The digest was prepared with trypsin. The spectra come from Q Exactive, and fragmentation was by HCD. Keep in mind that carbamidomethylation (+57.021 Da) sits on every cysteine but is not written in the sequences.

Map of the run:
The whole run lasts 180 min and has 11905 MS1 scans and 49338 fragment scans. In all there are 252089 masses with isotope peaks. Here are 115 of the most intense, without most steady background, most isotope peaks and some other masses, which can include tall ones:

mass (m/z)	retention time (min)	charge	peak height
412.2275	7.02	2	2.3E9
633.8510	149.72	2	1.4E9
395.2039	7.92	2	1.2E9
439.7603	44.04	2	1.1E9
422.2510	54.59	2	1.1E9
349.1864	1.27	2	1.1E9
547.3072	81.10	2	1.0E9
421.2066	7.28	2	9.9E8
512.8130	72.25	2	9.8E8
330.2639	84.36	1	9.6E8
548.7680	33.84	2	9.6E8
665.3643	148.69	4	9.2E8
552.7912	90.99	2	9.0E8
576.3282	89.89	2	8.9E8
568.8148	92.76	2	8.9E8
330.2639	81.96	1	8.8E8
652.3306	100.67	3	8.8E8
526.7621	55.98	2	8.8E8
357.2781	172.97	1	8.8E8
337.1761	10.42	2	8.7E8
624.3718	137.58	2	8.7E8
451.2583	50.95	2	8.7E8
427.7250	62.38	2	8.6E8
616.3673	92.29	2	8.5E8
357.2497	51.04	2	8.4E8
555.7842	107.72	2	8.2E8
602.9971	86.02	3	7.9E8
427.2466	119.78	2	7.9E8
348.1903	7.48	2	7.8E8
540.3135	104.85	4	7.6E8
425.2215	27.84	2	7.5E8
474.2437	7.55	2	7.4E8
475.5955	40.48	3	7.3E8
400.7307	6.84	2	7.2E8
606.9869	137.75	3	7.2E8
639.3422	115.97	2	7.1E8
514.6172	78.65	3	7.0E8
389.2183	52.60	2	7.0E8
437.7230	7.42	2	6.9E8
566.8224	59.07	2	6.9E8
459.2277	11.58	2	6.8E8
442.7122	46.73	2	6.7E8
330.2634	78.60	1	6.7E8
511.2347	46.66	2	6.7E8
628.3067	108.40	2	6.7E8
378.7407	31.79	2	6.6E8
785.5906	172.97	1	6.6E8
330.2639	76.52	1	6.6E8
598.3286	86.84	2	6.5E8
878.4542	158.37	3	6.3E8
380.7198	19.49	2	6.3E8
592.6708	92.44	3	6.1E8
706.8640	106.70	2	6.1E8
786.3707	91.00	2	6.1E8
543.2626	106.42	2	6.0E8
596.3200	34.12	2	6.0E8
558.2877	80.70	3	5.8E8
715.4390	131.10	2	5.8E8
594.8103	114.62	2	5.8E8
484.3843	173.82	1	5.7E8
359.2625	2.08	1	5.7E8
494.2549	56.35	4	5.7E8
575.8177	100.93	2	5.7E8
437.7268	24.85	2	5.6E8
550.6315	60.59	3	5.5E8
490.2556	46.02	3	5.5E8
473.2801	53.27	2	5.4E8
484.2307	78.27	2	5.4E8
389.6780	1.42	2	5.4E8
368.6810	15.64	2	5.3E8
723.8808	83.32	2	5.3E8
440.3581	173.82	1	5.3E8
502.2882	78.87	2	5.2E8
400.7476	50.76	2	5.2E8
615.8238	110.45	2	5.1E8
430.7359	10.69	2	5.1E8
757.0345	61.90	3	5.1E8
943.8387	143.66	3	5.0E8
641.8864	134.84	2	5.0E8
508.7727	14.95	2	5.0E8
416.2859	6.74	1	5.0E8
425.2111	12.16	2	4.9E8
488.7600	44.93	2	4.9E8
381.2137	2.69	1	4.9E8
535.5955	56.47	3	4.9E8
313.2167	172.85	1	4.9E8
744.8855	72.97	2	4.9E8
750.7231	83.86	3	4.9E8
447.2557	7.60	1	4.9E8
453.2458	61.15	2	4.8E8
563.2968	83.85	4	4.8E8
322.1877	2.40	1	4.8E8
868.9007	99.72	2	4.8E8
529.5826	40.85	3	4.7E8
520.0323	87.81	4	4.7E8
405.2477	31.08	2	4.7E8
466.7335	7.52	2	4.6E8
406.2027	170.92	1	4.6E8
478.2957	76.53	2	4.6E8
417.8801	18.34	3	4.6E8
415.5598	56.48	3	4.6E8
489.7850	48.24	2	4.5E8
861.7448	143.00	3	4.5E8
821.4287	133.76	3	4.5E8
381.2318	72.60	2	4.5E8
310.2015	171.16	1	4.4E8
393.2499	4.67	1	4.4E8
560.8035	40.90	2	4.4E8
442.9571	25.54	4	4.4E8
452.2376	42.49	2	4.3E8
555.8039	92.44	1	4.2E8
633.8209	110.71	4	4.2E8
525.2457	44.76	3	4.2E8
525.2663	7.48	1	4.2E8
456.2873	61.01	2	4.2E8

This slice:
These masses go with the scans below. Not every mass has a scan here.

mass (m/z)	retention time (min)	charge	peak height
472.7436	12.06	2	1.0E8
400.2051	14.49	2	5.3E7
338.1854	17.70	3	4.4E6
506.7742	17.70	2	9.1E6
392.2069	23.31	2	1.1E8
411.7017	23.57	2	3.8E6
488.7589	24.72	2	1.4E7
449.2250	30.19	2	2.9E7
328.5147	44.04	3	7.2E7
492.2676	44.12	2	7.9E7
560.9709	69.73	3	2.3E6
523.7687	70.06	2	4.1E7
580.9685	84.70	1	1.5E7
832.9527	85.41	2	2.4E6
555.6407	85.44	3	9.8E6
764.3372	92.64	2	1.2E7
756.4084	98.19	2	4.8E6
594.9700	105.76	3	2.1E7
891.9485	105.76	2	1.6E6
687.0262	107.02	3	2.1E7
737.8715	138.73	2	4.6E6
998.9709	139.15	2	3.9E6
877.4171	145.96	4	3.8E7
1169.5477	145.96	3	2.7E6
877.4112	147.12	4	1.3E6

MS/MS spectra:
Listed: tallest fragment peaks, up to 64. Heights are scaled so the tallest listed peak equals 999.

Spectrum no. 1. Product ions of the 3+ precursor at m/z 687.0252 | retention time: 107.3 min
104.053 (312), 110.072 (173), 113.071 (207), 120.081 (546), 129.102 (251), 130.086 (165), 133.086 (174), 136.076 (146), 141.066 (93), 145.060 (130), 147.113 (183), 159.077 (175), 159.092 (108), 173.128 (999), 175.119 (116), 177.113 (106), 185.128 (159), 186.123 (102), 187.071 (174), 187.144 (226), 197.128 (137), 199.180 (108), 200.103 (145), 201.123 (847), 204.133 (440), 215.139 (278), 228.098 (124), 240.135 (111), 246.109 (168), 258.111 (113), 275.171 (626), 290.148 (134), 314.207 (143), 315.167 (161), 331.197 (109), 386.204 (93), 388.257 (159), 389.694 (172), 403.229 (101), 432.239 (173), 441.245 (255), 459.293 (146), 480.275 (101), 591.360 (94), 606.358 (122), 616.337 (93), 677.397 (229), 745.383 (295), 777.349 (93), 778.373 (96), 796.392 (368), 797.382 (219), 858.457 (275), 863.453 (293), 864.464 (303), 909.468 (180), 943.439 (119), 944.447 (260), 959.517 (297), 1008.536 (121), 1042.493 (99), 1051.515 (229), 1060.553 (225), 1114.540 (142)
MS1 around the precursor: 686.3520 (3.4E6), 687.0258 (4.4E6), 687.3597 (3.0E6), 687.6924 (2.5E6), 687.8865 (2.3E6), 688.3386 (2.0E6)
Peptide matches: {"SGTLATHQIVGMGEAFAIAGK": "confident, 99%"}
Matched peaks:
- 147.113: y1
- 204.133: y2
- 275.171: y3
- 388.257: y4
- 459.293: y5
- 606.358: y6
- 677.397: y7
- 863.453: y9
- 432.239: y9++
- 1051.515: y11
- 145.060: b2
- 246.109: b3
- 796.392: b8
- 909.468: b9
- 1008.536: b10
- 129.102: y1-H2O
- 130.086: y1-NH3
- 186.123: y2-H2O
- 228.098: b3-H2O
- 778.373: b8-H2O
- 389.694: b8-H2O++
- 290.148: int(AFA)
- 104.053: imm. M
- 110.072: imm. H
- 120.081: imm. F

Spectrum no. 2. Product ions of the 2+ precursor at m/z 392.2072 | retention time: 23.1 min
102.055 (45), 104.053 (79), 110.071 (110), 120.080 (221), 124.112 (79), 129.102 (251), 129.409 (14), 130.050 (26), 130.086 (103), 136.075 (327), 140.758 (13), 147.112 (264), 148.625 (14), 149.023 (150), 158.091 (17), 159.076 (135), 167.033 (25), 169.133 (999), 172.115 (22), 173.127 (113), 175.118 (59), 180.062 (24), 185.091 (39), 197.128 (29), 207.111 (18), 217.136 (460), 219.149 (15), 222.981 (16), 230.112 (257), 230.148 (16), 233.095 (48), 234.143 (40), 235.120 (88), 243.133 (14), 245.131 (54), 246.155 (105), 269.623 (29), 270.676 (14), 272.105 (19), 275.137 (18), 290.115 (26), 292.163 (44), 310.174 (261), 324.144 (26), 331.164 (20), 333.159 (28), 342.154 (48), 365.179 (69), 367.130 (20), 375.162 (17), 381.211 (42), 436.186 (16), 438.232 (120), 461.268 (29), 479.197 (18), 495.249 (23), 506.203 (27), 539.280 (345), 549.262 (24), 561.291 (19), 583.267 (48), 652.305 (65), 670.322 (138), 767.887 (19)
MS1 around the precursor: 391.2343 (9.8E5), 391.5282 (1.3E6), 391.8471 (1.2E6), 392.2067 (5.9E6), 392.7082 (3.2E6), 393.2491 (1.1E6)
Peptide matches: {"LMTGAYK": "confident, 99%"}
Matched peaks:
- 147.112: y1
- 310.174: y2
- 381.211: y3
- 438.232: y4
- 539.280: y5
- 670.322: y6
- 245.131: b2
- 129.102: y1-H2O
- 130.086: y1-NH3
- 292.163: y2-H2O
- 652.305: y6-H2O
- 217.136: a2
- 230.112: int(TGA)
- 272.105: int(MTG-H2O)
- 290.115: int(MTG)
- 104.053: imm. M
- 136.075: imm. Y

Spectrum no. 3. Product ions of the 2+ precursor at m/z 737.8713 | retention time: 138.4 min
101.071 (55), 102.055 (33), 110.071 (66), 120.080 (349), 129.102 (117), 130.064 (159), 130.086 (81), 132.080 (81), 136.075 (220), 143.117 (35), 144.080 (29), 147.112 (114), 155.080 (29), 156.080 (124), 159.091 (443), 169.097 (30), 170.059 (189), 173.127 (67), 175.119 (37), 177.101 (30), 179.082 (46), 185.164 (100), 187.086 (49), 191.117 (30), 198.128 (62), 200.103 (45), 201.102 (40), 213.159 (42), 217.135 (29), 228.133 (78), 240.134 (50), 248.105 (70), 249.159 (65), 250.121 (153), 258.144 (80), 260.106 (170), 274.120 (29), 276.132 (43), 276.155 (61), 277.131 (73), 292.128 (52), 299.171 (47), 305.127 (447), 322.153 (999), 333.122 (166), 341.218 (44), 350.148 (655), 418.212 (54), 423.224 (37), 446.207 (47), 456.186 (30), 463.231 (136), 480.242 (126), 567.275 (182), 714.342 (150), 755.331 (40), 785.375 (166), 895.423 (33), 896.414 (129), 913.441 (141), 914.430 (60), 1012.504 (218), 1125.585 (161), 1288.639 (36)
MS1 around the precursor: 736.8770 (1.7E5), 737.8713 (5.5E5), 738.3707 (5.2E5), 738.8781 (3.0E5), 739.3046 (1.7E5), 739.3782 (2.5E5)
Peptide matches: {"WYIVQAFSGFEK": "confident, 99%"}
Matched peaks:
- 147.112: y1
- 276.155: y2
- 423.224: y3
- 480.242: y4
- 567.275: y5
- 714.342: y6
- 785.375: y7
- 913.441: y8
- 1012.504: y9
- 1125.585: y10
- 1288.639: y11
- 350.148: b2
- 463.231: b3
- 129.102: y1-H2O
- 130.086: y1-NH3
- 258.144: y2-H2O
- 895.423: y8-H2O
- 896.414: y8-NH3
- 322.153: a2
- 185.164: int(IV-CO)
- 200.103: int(QA)
- 213.159: int(IV)
- 228.133: int(VQ)
- 274.120: int(FSG-H2O)
- 292.128: int(FSG)
- 299.171: int(VQA)
- 341.218: int(IVQ)
- 101.071: imm. Q
- 102.055: imm. E
- 120.080: imm. F
- 136.075: imm. Y
- 159.091: imm. W

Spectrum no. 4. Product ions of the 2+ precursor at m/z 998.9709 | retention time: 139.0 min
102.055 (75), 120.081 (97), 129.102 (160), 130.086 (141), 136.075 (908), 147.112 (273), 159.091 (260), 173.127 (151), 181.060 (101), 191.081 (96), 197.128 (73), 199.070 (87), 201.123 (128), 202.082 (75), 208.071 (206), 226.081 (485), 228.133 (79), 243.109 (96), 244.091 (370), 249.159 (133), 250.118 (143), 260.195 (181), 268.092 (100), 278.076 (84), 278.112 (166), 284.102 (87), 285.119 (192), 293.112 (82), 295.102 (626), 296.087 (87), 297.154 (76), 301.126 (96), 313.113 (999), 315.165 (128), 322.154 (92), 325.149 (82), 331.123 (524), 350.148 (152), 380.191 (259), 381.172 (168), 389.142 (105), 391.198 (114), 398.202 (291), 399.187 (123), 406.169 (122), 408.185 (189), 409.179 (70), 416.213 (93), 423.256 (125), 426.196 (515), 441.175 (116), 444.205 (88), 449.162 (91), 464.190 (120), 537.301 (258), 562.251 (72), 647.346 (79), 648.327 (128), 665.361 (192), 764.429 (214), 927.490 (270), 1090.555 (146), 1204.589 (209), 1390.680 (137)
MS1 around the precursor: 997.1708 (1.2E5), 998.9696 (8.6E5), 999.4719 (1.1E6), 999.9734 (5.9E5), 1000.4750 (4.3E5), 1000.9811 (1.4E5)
Peptide matches: {"ENSLYWNYYVQNYLK": "confident, 99%"}
Matched peaks:
- 147.112: y1
- 260.195: y2
- 423.256: y3
- 537.301: y4
- 665.361: y5
- 764.429: y6
- 927.490: y7
- 1090.555: y8
- 1204.589: y9
- 1390.680: y10
- 244.091: b2
- 331.123: b3
- 444.205: b4
- 129.102: y1-H2O
- 130.086: y1-NH3
- 648.327: y5-NH3
- 226.081: b2-H2O
- 313.113: b3-H2O
- 426.196: b4-H2O
- 102.055: a1
- 416.213: a4
- 173.127: int(SL-CO)
- 201.123: int(SL)
- 202.082: int(NS)
- 228.133: int(VQ)
- 243.109: int(QN)
- 250.118: int(NY-CO)
- 278.112: int(NY)
- 297.154: int(NSL-H2O)
- 301.126: int(WN)
- 315.165: int(NSL)
- 322.154: int(YW-CO)
- 350.148: int(YW)
- 391.198: int(YVQ)
- 406.169: int(QNY)
- 441.175: int(NYY)
- 464.190: int(YWN)
- 136.075: imm. Y
- 159.091: imm. W

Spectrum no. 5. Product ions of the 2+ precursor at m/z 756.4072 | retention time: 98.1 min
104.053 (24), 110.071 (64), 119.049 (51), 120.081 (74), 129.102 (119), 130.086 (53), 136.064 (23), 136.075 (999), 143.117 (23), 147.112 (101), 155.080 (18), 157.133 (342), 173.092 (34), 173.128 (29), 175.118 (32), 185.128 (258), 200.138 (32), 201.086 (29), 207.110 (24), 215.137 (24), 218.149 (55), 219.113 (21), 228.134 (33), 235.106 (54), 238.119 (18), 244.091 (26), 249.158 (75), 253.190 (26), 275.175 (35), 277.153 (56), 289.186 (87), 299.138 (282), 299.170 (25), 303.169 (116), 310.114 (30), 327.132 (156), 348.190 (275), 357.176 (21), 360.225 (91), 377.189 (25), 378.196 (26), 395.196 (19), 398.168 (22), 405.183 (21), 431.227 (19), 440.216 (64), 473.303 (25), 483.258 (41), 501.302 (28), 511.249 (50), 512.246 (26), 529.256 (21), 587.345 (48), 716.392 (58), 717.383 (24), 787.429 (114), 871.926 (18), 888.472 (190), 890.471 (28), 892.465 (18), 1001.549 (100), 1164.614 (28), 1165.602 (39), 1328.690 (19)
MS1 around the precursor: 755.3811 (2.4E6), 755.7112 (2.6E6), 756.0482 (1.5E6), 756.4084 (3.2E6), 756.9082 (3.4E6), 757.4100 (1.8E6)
Peptide matches: {"AIYYLTAENLAAAK": "confident, 99%"}
Matched peaks:
- 147.112: y1
- 218.149: y2
- 289.186: y3
- 360.225: y4
- 473.303: y5
- 587.345: y6
- 716.392: y7
- 787.429: y8
- 888.472: y9
- 1001.549: y10
- 1164.614: y11
- 185.128: b2
- 348.190: b3
- 511.249: b4
- 129.102: y1-H2O
- 130.086: y1-NH3
- 200.138: y2-H2O
- 157.133: a2
- 483.258: a4
- 155.080: int(TA-H2O)
- 173.092: int(TA)
- 201.086: int(AE)
- 215.137: int(LT)
- 228.134: int(NL)
- 244.091: int(EN)
- 249.158: int(IY-CO)
- 277.153: int(IY)
- 299.138: int(YY-CO)
- 299.170: int(NLA)
- 327.132: int(YY)
- 357.176: int(ENL)
- 440.216: int(IYY)
- 136.075: imm. Y

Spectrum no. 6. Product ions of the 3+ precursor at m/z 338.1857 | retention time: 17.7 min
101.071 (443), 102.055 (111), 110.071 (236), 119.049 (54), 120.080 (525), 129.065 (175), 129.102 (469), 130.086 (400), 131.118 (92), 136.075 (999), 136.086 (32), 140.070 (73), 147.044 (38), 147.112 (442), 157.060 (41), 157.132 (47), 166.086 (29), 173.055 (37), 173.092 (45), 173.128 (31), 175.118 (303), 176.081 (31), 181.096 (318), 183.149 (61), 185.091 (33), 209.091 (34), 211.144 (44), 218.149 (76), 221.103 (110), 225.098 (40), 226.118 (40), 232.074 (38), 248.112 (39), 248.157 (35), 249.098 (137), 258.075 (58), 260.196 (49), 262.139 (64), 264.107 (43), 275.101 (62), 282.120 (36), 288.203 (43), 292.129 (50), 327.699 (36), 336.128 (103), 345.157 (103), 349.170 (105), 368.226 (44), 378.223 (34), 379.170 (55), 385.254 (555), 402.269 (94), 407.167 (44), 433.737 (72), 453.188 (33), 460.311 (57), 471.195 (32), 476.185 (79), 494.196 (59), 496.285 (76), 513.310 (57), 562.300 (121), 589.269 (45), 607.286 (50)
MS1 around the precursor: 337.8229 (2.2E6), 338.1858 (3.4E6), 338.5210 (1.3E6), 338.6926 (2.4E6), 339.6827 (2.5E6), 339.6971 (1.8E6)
Peptide matches: {"GAETGHSLLK": "confident, 99%"}
Matched peaks:
- 147.112: y1
- 260.196: y2
- 460.311: y4
- 327.699: y6++
- 378.223: y7++
- 129.065: b2
- 129.102: y1-H2O
- 130.086: y1-NH3
- 433.737: y8-H2O++
- 101.071: a2
- 264.107: int(GHS-H2O)
- 282.120: int(GHS)
- 102.055: imm. E
- 110.071: imm. H

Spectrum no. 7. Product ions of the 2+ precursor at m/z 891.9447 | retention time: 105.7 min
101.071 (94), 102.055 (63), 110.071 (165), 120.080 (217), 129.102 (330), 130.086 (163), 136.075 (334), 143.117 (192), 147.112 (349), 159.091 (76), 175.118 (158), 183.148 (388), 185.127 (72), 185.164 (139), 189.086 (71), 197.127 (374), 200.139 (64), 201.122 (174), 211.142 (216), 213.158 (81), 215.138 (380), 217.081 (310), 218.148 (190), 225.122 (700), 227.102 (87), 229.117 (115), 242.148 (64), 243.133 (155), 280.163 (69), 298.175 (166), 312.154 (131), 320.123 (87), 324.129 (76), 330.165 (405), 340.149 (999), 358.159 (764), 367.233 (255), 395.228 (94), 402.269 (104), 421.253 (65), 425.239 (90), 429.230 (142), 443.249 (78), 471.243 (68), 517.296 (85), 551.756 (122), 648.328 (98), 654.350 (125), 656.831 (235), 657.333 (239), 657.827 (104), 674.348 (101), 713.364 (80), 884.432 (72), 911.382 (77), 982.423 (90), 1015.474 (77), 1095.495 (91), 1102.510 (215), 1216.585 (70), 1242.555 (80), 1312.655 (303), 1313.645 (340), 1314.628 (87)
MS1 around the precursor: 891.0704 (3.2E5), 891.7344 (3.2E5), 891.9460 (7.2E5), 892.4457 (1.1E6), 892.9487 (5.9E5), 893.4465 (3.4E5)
Peptide matches: {"ELDLPLSMTEHDALAK": "confident, 99%"}
Matched peaks:
- 147.112: y1
- 218.148: y2
- 402.269: y4
- 517.296: y5
- 654.350: y6
- 884.432: y8
- 1015.474: y9
- 1102.510: y10
- 551.756: y10++
- 1312.655: y12
- 656.831: y12++
- 713.364: y13++
- 243.133: b2
- 358.159: b3
- 471.243: b4
- 129.102: y1-H2O
- 130.086: y1-NH3
- 200.139: y2-H2O
- 201.122: y2-NH3
- 225.122: b2-H2O
- 340.149: b3-H2O
- 102.055: a1
- 215.138: a2
- 330.165: a3
- 443.249: a4
- 183.148: int(LP-CO)
- 185.127: int(AL)
- 211.142: int(LP)
- 229.117: int(LD)
- 280.163: int(PLS-H2O)
- 298.175: int(PLS)
- 320.123: int(SMT)
- 324.129: int(HDA)
- 110.071: imm. H
- 657.333: y12++ iso1

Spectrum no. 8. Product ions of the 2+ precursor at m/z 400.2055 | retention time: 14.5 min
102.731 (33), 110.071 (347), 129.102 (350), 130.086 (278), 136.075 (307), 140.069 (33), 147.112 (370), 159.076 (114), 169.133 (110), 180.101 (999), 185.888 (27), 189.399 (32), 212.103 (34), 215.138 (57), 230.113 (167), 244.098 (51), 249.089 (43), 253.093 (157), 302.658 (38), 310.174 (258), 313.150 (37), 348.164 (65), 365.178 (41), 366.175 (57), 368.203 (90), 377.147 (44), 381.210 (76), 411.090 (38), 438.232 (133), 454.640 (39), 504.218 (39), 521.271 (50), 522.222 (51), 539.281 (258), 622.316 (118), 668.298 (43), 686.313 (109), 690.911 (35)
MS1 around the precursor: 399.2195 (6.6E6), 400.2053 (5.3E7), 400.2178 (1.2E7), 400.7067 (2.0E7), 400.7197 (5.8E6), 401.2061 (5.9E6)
Compared with scan 2, this peptide measures about 16.00 Da heavier. Recurring here: that scan's y1, y2, y3, y4 and y5. Moved by the same mass: that scan's y6 to 686.313.
Peptide matches: {"LM[Oxidation]TGAYK": "confident, 99%"}
Matched peaks:
- 147.112: y1
- 310.174: y2
- 381.210: y3
- 438.232: y4
- 539.281: y5
- 686.313: y6
- 129.102: y1-H2O
- 130.086: y1-NH3
- 521.271: y5-H2O
- 622.316: y6-CH4SO
- 668.298: y6-H2O
- 368.203: parent-CH4SO++
- 212.103: int(TGA-H2O)
- 230.113: int(TGA)
- 377.147: int(M[Oxidation]TGA)
- 136.075: imm. Y

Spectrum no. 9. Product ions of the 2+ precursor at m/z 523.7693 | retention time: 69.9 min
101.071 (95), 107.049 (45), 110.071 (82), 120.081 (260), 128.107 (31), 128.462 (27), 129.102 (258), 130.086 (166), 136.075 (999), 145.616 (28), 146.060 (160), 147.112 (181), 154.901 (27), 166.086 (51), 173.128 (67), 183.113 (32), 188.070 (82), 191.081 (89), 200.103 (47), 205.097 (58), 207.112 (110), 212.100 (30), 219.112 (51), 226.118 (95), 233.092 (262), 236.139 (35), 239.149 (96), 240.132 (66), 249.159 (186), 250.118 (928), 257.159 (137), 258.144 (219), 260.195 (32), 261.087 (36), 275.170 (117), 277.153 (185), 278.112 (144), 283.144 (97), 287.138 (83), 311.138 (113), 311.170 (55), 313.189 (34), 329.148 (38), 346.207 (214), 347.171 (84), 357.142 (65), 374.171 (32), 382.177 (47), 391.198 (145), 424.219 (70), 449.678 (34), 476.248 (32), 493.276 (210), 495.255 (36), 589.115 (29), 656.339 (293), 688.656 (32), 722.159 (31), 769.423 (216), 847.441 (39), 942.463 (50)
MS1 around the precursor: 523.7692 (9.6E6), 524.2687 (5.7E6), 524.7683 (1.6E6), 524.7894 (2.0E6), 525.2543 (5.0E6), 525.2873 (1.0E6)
Peptide matches: {"NYLYFAQK": "confident, 99%"}
Matched peaks:
- 147.112: y1
- 275.170: y2
- 346.207: y3
- 493.276: y4
- 656.339: y5
- 769.423: y6
- 278.112: b2
- 391.198: b3
- 129.102: y1-H2O
- 130.086: y1-NH3
- 257.159: y2-H2O
- 258.144: y2-NH3
- 476.248: y4-NH3
- 261.087: b2-NH3
- 374.171: b3-NH3
- 250.118: a2
- 200.103: int(AQ)
- 219.112: int(FA)
- 249.159: int(YL-CO)
- 277.153: int(YL)
- 283.144: int(YF-CO)
- 311.138: int(YF)
- 347.171: int(FAQ)
- 382.177: int(YFA)
- 424.219: int(LYF)
- 101.071: imm. Q
- 120.081: imm. F
- 136.075: imm. Y

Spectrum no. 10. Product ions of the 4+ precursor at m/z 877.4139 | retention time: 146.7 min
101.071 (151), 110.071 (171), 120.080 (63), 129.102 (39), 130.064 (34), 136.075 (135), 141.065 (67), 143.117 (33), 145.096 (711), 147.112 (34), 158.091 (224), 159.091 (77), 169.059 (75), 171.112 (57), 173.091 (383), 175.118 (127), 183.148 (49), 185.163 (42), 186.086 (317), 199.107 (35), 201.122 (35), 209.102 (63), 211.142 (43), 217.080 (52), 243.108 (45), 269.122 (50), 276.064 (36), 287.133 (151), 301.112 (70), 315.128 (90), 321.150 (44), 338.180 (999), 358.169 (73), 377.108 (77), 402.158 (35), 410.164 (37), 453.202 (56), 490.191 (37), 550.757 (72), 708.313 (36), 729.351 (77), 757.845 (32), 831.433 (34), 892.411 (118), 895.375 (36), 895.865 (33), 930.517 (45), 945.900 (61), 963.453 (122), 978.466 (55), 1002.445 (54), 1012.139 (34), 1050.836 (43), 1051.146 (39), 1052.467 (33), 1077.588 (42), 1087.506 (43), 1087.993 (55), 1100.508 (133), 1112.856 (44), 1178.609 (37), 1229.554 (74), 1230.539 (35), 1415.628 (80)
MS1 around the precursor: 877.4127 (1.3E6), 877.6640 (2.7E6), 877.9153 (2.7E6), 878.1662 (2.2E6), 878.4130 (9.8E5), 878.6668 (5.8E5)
Peptide matches: {"TANADTPLAHNQVAVLTCDVWEHAYYIDYR": "confident, 99%"}
Matched peaks:
- 175.118: y1
- 338.180: y2
- 453.202: y3
- 729.351: y5
- 892.411: y6
- 963.453: y7
- 1100.508: y8
- 550.757: y8++
- 1229.554: y9
- 1415.628: y10
- 708.313: y10++
- 757.845: y11++
- 895.375: y13++
- 945.900: y14++
- 1002.445: y15++
- 1087.506: y17++
- 978.466: y24+++
- 1012.139: y25+++
- 173.091: b2
- 287.133: b3
- 358.169: b4
- 158.091: y1-NH3
- 321.150: y2-NH3
- 269.122: b3-H2O
- 145.096: a2
- 143.117: int(VA-CO)
- 171.112: int(VA)
- 183.148: int(PL-CO)
- 186.086: int(AN)
- 199.107: int(TP)
- 209.102: int(AH)
- 211.142: int(PL)
- 217.080: int(DT)
- 243.108: int(NQ)
- 276.064: int(CD)
- 301.112: int(NAD)
- 377.108: int(TCD)
- 402.158: int(NADT)
- 490.191: int(LTCD)
- 101.071: imm. Q
- 110.071: imm. H
- 136.075: imm. Y
- 159.091: imm. W

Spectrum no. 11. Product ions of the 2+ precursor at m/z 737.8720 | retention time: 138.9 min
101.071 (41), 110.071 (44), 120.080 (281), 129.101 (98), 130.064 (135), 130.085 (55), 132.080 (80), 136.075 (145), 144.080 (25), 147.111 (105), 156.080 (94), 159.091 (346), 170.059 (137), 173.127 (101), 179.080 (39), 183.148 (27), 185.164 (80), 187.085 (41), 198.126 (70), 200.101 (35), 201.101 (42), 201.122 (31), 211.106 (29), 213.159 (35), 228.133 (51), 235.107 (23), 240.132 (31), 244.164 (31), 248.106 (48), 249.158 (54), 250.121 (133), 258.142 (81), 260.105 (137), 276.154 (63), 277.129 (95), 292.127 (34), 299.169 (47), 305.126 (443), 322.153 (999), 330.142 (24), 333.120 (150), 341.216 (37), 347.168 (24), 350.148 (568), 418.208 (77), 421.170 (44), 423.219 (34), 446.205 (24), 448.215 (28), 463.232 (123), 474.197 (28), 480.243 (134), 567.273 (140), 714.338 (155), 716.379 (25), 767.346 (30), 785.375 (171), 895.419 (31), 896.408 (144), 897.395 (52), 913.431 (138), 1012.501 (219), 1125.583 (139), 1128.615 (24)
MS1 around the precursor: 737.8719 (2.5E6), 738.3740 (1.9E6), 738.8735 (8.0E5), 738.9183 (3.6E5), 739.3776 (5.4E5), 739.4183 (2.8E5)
The same precursor as scan 3. Shared peaks include that scan's y3, y4, y5, y6, y7, y8, y9 and y10.
Peptide matches: {"WYIVQAFSGFEK": "confident, 99%"}
Matched peaks:
- 147.111: y1
- 276.154: y2
- 423.219: y3
- 480.243: y4
- 567.273: y5
- 714.338: y6
- 785.375: y7
- 913.431: y8
- 1012.501: y9
- 1125.583: y10
- 350.148: b2
- 463.232: b3
- 129.101: y1-H2O
- 130.085: y1-NH3
- 258.142: y2-H2O
- 895.419: y8-H2O
- 896.408: y8-NH3
- 448.215: y8-H2O++
- 322.153: a2
- 185.164: int(IV-CO)
- 200.101: int(QA)
- 213.159: int(IV)
- 228.133: int(VQ)
- 235.107: int(FS)
- 292.127: int(FSG)
- 299.169: int(VQA)
- 341.216: int(IVQ)
- 347.168: int(QAF)
- 421.170: int(SGFE)
- 101.071: imm. Q
- 120.080: imm. F
- 136.075: imm. Y
- 159.091: imm. W

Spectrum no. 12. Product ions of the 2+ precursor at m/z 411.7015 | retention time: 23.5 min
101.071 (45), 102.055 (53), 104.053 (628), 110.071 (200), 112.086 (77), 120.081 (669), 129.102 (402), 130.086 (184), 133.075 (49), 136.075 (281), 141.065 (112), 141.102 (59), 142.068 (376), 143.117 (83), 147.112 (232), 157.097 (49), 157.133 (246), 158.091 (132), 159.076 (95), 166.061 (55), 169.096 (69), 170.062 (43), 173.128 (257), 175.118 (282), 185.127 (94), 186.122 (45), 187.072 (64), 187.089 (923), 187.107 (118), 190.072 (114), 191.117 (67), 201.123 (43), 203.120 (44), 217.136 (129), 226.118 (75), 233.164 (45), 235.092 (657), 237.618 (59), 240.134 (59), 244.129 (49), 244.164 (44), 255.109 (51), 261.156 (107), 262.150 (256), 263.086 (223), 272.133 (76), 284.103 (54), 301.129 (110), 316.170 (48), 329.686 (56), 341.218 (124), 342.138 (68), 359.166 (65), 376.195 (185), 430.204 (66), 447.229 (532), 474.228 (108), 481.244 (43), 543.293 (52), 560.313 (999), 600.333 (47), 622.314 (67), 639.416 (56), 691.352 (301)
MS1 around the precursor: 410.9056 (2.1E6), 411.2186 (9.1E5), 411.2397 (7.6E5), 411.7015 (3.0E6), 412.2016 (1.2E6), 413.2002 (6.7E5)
Peptide matches: {"MMLASNR": "confident, 98%"}
Matched peaks:
- 175.118: y1
- 376.195: y3
- 447.229: y4
- 560.313: y5
- 691.352: y6
- 263.086: b2
- 158.091: y1-NH3
- 272.133: y2-NH3
- 359.166: y3-NH3
- 430.204: y4-NH3
- 235.092: a2
- 316.170: int(MLA)
- 104.053: imm. M
- 112.086: imm. R-NH3

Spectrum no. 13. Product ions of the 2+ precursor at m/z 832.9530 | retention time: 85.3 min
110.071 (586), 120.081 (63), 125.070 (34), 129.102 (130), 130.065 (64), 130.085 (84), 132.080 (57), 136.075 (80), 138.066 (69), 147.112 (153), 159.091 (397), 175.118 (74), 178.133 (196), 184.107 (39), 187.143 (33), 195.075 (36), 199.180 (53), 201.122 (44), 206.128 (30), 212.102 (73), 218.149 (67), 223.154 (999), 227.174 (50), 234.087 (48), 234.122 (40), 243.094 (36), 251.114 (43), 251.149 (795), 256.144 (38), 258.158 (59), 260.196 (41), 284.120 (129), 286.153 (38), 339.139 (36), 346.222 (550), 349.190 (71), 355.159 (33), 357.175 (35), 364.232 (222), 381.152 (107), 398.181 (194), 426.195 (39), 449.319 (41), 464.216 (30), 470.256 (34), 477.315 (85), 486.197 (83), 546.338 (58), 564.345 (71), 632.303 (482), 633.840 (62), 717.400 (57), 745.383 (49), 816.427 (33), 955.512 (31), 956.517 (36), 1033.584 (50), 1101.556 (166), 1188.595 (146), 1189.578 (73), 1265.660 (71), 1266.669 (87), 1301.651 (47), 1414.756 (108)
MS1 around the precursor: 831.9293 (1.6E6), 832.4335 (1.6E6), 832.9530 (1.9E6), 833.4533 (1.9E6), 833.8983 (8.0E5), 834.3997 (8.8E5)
Peptide matches: {"HILISPSTALPADMAK": "confident, 99%"}
Matched peaks:
- 147.112: y1
- 218.149: y2
- 349.190: y3
- 464.216: y4
- 632.303: y6
- 745.383: y7
- 816.427: y8
- 1101.556: y11
- 1188.595: y12
- 1414.756: y14
- 251.149: b2
- 364.232: b3
- 477.315: b4
- 564.345: b5
- 1033.584: b10
- 129.102: y1-H2O
- 130.085: y1-NH3
- 201.122: y2-NH3
- 346.222: b3-H2O
- 546.338: b5-H2O
- 223.154: a2
- 449.319: a4
- 199.180: int(IL-CO)
- 227.174: int(IL)
- 284.120: int(PAD)
- 357.175: int(PSTA)
- 470.256: int(PSTAL)
- 486.197: int(PADMA)
- 110.071: imm. H

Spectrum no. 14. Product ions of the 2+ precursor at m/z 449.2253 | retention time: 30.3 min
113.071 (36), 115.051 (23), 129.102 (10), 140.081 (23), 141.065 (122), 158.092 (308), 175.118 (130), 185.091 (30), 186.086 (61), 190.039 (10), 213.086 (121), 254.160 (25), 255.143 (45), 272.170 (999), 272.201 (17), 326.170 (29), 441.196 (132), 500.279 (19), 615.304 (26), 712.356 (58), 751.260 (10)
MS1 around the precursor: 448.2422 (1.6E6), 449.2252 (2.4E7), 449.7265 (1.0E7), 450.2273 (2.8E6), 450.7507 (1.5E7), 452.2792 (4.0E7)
Peptide matches: {"NAPDLDPR": "confident, 99%"}
Matched peaks:
- 175.118: y1
- 272.170: y2
- 500.279: y4
- 615.304: y5
- 712.356: y6
- 186.086: b2
- 254.160: y2-H2O
- 158.092: a2
- 255.143: a3
- 185.091: int(PD-CO)
- 213.086: int(PD)
- 326.170: int(PDL)
- 441.196: int(PDLD)

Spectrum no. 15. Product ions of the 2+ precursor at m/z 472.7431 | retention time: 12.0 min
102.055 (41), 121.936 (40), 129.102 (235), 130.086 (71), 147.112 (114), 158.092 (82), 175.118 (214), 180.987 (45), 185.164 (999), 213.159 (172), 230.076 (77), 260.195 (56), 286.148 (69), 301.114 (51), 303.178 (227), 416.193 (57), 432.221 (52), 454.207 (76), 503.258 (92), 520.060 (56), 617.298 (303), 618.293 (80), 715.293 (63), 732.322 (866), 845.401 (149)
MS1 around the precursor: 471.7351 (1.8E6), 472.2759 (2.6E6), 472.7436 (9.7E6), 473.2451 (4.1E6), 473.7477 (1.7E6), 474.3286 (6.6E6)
Peptide matches: {"VIDNAEGAR": "confident, 99%"}
Matched peaks:
- 175.118: y1
- 303.178: y3
- 432.221: y4
- 503.258: y5
- 617.298: y6
- 732.322: y7
- 845.401: y8
- 213.159: b2
- 158.092: y1-NH3
- 286.148: y3-NH3
- 715.293: y7-NH3
- 185.164: a2
- 230.076: int(DN)
- 301.114: int(DNA)
- 102.055: imm. E

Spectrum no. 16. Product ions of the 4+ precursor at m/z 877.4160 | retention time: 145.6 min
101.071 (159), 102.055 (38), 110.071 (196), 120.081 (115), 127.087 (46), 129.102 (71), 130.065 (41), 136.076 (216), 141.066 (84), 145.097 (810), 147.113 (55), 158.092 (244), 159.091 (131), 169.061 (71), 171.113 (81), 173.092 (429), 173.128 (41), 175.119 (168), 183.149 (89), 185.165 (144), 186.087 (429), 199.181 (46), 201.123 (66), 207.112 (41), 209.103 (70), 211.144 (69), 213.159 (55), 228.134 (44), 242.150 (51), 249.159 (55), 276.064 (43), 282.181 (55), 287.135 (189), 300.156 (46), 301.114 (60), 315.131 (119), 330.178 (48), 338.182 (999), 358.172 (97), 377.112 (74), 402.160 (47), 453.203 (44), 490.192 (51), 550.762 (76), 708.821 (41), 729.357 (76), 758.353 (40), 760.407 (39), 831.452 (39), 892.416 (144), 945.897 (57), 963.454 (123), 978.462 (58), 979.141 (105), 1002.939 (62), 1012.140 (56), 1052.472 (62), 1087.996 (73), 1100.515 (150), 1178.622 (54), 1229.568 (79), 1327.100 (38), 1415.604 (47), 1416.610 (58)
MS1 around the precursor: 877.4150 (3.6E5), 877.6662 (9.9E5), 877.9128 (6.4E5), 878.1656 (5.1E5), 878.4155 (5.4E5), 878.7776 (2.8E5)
Same precursor as scan 10. Recurring here: scan 10's y5, y6, y7, y8, y8++, y9, y14++ and y24+++.
Peptide matches: {"TANADTPLAHNQVAVLTCDVWEHAYYIDYR": "confident, 99%"}
Matched peaks:
- 175.119: y1
- 338.182: y2
- 453.203: y3
- 729.357: y5
- 892.416: y6
- 963.454: y7
- 1100.515: y8
- 550.762: y8++
- 1229.568: y9
- 945.897: y14++
- 758.353: y18+++
- 978.462: y24+++
- 173.092: b2
- 287.135: b3
- 358.172: b4
- 158.092: y1-NH3
- 145.097: a2
- 330.178: a4
- 171.113: int(VA)
- 183.149: int(PL-CO)
- 185.165: int(VL-CO)
- 186.087: int(AN)
- 209.103: int(AH)
- 211.144: int(PL)
- 213.159: int(VL)
- 228.134: int(QV)
- 276.064: int(CD)
- 282.181: int(PLA)
- 301.114: int(NAD)
- 377.112: int(TCD)
- 402.160: int(NADT)
- 490.192: int(LTCD)
- 101.071: imm. Q
- 102.055: imm. E
- 110.071: imm. H
- 136.076: imm. Y
- 159.091: imm. W

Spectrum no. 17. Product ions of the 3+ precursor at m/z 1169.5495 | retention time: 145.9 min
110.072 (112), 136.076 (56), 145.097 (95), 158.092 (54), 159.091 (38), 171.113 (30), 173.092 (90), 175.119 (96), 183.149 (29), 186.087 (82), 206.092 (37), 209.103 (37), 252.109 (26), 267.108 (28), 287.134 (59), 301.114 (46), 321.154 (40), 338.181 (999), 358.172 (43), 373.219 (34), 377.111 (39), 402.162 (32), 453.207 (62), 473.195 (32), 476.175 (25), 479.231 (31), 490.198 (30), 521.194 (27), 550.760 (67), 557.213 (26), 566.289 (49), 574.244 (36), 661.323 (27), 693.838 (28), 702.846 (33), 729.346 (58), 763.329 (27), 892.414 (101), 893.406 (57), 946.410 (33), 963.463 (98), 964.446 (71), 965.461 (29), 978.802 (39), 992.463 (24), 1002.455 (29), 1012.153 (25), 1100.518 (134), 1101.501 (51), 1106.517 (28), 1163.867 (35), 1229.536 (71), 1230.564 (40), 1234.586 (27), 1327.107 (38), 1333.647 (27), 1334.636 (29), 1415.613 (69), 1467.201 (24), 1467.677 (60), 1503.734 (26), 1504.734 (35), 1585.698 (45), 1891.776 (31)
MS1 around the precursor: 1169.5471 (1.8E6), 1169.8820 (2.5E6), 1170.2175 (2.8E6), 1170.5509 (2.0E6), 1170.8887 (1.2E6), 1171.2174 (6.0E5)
Same neutral mass as scan 10, in a different charge state. Shared peaks include scan 10's y5, y6, y7, y8, y8++, y9, y10 and y15++.
Peptide matches: {"TANADTPLAHNQVAVLTCDVWEHAYYIDYR": "confident, 99%"}
Matched peaks:
- 175.119: y1
- 338.181: y2
- 453.207: y3
- 566.289: y4
- 729.346: y5
- 892.414: y6
- 963.463: y7
- 1100.518: y8
- 550.760: y8++
- 1229.536: y9
- 1415.613: y10
- 1002.455: y15++
- 1467.201: y24++
- 173.092: b2
- 287.134: b3
- 358.172: b4
- 473.195: b5
- 574.244: b6
- 992.463: b10
- 1106.517: b11
- 1234.586: b12
- 1333.647: b13
- 702.846: b14++
- 1503.734: b15
- 158.092: y1-NH3
- 321.154: y2-NH3
- 557.213: b6-NH3
- 693.838: b14-H2O++
- 145.097: a2
- 1163.867: parent-NH3+++
- 171.113: int(VA)
- 186.087: int(AN)
- 209.103: int(AH)
- 252.109: int(HN)
- 267.108: int(EH)
- 301.114: int(NAD)
- 377.111: int(TCD)
- 402.162: int(NADT)
- 479.231: int(HNQV)
- 490.198: int(LTCD)
- 110.072: imm. H
- 136.076: imm. Y
- 159.091: imm. W
- 1504.734: b15 iso1

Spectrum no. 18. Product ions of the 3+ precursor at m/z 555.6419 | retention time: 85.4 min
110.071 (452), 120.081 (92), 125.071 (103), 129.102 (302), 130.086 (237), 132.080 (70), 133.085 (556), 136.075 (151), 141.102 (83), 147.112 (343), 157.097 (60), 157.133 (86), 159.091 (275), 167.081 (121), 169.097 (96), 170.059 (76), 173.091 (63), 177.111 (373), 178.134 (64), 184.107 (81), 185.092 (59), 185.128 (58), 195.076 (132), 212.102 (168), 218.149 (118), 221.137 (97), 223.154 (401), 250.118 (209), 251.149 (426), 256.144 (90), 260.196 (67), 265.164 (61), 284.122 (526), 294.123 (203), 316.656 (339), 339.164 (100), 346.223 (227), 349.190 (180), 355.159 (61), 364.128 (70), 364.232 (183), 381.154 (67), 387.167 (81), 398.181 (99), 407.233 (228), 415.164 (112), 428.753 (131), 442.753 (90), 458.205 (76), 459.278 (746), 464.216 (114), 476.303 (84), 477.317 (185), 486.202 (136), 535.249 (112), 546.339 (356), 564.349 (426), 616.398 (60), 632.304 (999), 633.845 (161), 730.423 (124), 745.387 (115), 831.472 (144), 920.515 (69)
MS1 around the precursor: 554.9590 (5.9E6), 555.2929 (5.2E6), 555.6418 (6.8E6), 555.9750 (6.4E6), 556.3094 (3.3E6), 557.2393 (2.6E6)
The same neutral mass as scan 13, at another charge and at about the same time. Recurring here: scan 13's b4, b5, y1, y2, y3, y4, y6 and y7.
Peptide matches: {"HILISPSTALPADMAK": "confident, 99%"}
Matched peaks:
- 147.112: y1
- 218.149: y2
- 349.190: y3
- 464.216: y4
- 535.249: y5
- 632.304: y6
- 316.656: y6++
- 745.387: y7
- 251.149: b2
- 364.232: b3
- 477.317: b4
- 564.349: b5
- 920.515: b9
- 129.102: y1-H2O
- 130.086: y1-NH3
- 346.223: b3-H2O
- 546.339: b5-H2O
- 730.423: b7-H2O
- 831.472: b8-H2O
- 223.154: a2
- 141.102: int(PA-CO)
- 157.097: int(SP-CO)
- 157.133: int(AL-CO)
- 167.081: int(SP-H2O)
- 169.097: int(PA)
- 173.091: int(TA)
- 185.092: int(SP)
- 185.128: int(AL)
- 284.122: int(PAD)
- 415.164: int(PADM)
- 486.202: int(PADMA)
- 110.071: imm. H

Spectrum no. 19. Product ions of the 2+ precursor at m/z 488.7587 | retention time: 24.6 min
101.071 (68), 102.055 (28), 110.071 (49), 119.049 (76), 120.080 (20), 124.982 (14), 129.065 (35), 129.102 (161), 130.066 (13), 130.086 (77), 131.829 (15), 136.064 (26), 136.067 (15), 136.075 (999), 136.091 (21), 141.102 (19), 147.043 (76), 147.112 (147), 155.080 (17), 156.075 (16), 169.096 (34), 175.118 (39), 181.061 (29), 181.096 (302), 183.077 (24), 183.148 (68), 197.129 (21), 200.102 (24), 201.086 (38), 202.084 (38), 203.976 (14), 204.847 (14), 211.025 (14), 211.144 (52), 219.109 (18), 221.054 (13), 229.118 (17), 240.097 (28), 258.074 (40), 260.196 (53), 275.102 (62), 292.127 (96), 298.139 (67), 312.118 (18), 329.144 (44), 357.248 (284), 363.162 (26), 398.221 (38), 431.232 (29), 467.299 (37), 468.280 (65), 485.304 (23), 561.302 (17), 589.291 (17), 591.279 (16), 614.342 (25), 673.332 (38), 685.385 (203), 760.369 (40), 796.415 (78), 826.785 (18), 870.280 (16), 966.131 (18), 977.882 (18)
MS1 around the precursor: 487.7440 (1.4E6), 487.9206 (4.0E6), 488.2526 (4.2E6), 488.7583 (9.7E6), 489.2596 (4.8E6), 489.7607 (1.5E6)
Peptide matches: {"YQAEQPLK": "confident, 99%"}
Matched peaks:
- 147.112: y1
- 260.196: y2
- 357.248: y3
- 485.304: y4
- 614.342: y5
- 685.385: y6
- 292.127: b2
- 363.162: b3
- 129.102: y1-H2O
- 130.086: y1-NH3
- 467.299: y4-H2O
- 468.280: y4-NH3
- 796.415: y7-NH3
- 398.221: y7-H2O++
- 275.102: b2-NH3
- 183.077: int(AE-H2O)
- 183.148: int(PL-CO)
- 200.102: int(QA)
- 201.086: int(AE)
- 211.144: int(PL)
- 329.144: int(QAE)
- 101.071: imm. Q
- 102.055: imm. E
- 136.075: imm. Y

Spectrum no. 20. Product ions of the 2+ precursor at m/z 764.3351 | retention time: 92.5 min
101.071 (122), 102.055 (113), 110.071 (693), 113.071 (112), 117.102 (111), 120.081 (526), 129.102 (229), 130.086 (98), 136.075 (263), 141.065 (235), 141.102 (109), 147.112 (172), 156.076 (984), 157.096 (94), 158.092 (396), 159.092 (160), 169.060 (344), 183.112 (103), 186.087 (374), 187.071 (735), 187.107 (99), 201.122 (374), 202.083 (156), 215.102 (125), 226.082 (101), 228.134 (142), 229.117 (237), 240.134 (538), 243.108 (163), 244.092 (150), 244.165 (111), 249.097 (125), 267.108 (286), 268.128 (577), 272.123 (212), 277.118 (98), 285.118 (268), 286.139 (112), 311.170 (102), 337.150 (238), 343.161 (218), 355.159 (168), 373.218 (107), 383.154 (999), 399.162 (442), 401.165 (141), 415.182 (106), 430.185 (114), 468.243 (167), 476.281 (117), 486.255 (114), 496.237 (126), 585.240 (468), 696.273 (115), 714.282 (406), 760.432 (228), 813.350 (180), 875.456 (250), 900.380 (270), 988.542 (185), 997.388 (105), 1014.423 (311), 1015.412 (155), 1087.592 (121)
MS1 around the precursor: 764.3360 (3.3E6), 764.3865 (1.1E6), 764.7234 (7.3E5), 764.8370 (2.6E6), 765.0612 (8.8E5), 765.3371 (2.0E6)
Peptide matches: {"EGVDLNSVEWNEH": "confident, 99%"}
Matched peaks:
- 156.076: y1
- 285.118: y2
- 399.162: y3
- 585.240: y4
- 714.282: y5
- 813.350: y6
- 900.380: y7
- 1014.423: y8
- 187.071: b2
- 286.139: b3
- 401.165: b4
- 267.108: y2-H2O
- 696.273: y5-H2O
- 169.060: b2-H2O
- 268.128: b3-H2O
- 383.154: b4-H2O
- 496.237: b5-H2O
- 102.055: a1
- 129.102: int(GV-CO)
- 157.096: int(GV)
- 187.107: int(SV)
- 201.122: int(DL-CO)
- 202.083: int(NS)
- 215.102: int(VD)
- 226.082: int(NE-H2O)
- 228.134: int(LN)
- 229.117: int(DL)
- 244.092: int(NE)
- 272.123: int(GVD)
- 343.161: int(DLN)
- 110.071: imm. H
- 159.092: imm. W

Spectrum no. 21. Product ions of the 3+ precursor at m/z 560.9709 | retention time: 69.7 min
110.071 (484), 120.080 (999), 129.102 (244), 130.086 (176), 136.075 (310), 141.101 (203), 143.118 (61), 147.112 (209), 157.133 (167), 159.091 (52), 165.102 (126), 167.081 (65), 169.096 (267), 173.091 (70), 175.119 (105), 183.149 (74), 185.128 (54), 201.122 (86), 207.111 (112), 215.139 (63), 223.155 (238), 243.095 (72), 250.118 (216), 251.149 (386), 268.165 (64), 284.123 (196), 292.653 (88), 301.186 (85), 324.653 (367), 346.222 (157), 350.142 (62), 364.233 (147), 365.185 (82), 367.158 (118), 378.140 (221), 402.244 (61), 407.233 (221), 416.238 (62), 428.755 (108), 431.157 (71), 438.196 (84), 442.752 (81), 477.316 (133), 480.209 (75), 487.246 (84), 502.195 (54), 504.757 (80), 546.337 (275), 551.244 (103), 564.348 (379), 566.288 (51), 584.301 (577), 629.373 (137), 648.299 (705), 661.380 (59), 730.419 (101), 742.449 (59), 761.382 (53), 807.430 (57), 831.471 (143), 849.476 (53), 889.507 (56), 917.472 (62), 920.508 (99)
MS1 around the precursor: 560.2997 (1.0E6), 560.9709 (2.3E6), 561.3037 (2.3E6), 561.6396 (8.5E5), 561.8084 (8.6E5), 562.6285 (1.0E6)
Against scan 18, this peptide measures about 15.99 Da heavier. Shared peaks include scan 18's b2, b3, b4, b5, b9 and y1. Moved by the same mass, divided by the ion's charge: scan 18's y3 to 365.185, y4 to 480.209, y5 to 551.244, y6 to 648.299, y6++ to 324.653.
Peptide matches: {"HILISPSTALPADM[Oxidation]AK": "confident, 99%"}
Matched peaks:
- 147.112: y1
- 365.185: y3
- 480.209: y4
- 551.244: y5
- 648.299: y6
- 324.653: y6++
- 761.382: y7
- 251.149: b2
- 364.233: b3
- 477.316: b4
- 564.348: b5
- 849.476: b8
- 920.508: b9
- 129.102: y1-H2O
- 130.086: y1-NH3
- 201.122: y2-NH3
- 301.186: y3-CH4SO
- 487.246: y5-CH4SO
- 584.301: y6-CH4SO
- 292.653: y6-CH4SO++
- 346.222: b3-H2O
- 546.337: b5-H2O
- 730.419: b7-H2O
- 831.471: b8-H2O
- 416.238: b8-H2O++
- 223.155: a2
- 141.101: int(PA-CO)
- 157.133: int(AL-CO)
- 169.096: int(PA)
- 173.091: int(TA)
- 185.128: int(AL)
- 284.123: int(PAD)
- 431.157: int(PADM[Oxidation])
- 502.195: int(PADM[Oxidation]A)
- 110.071: imm. H

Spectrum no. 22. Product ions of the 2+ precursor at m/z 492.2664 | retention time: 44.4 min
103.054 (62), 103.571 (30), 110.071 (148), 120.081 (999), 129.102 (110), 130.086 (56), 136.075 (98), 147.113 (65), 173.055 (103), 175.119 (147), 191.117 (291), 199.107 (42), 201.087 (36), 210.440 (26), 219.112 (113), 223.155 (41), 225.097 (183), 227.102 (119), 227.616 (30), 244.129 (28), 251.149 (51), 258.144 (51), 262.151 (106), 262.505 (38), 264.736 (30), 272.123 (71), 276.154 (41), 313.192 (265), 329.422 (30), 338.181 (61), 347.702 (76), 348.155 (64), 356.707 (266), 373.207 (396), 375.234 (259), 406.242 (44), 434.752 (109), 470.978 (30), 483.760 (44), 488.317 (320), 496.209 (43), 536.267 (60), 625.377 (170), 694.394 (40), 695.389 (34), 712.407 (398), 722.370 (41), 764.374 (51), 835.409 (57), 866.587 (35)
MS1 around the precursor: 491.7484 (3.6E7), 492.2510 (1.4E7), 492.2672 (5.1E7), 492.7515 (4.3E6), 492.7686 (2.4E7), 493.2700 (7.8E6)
Peptide matches: unassigned

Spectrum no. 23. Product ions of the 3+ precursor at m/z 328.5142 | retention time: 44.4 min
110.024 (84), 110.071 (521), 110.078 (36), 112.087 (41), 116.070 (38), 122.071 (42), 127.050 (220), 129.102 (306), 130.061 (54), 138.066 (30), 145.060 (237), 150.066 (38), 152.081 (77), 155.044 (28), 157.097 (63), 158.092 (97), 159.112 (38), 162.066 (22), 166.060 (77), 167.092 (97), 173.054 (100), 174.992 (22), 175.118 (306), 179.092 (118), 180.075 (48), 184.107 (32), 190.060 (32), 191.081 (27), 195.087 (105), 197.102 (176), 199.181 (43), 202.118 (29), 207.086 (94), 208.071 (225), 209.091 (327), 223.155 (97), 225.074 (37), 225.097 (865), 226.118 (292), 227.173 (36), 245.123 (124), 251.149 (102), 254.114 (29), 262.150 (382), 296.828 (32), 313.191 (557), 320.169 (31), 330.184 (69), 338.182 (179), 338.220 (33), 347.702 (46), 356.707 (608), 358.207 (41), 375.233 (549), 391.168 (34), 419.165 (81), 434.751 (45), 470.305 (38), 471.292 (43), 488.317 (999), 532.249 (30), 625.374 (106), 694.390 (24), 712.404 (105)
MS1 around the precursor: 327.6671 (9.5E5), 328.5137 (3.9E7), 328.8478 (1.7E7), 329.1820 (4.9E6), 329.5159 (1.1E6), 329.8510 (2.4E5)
Peptide matches: no confident match

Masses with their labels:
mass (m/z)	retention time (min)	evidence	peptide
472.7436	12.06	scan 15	VIDNAEGAR
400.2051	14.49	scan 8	LM[Oxidation]TGAYK
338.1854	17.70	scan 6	GAETGHSLLK
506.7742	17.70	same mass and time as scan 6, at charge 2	GAETGHSLLK
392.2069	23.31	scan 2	LMTGAYK
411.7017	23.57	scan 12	MMLASNR
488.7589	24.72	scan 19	YQAEQPLK
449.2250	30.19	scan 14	NAPDLDPR
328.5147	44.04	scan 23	no label
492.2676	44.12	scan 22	no label
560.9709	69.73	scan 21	HILISPSTALPADM[Oxidation]AK
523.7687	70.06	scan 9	NYLYFAQK
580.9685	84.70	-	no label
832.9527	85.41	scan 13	HILISPSTALPADMAK
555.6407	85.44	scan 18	HILISPSTALPADMAK
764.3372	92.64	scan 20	EGVDLNSVEWNEH
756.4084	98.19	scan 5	AIYYLTAENLAAAK
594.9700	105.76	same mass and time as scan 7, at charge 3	ELDLPLSMTEHDALAK
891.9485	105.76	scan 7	ELDLPLSMTEHDALAK
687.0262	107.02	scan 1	SGTLATHQIVGMGEAFAIAGK
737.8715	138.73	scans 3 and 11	WYIVQAFSGFEK
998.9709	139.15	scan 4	ENSLYWNYYVQNYLK
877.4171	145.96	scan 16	TANADTPLAHNQVAVLTCDVWEHAYYIDYR
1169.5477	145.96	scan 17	TANADTPLAHNQVAVLTCDVWEHAYYIDYR
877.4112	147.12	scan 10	TANADTPLAHNQVAVLTCDVWEHAYYIDYR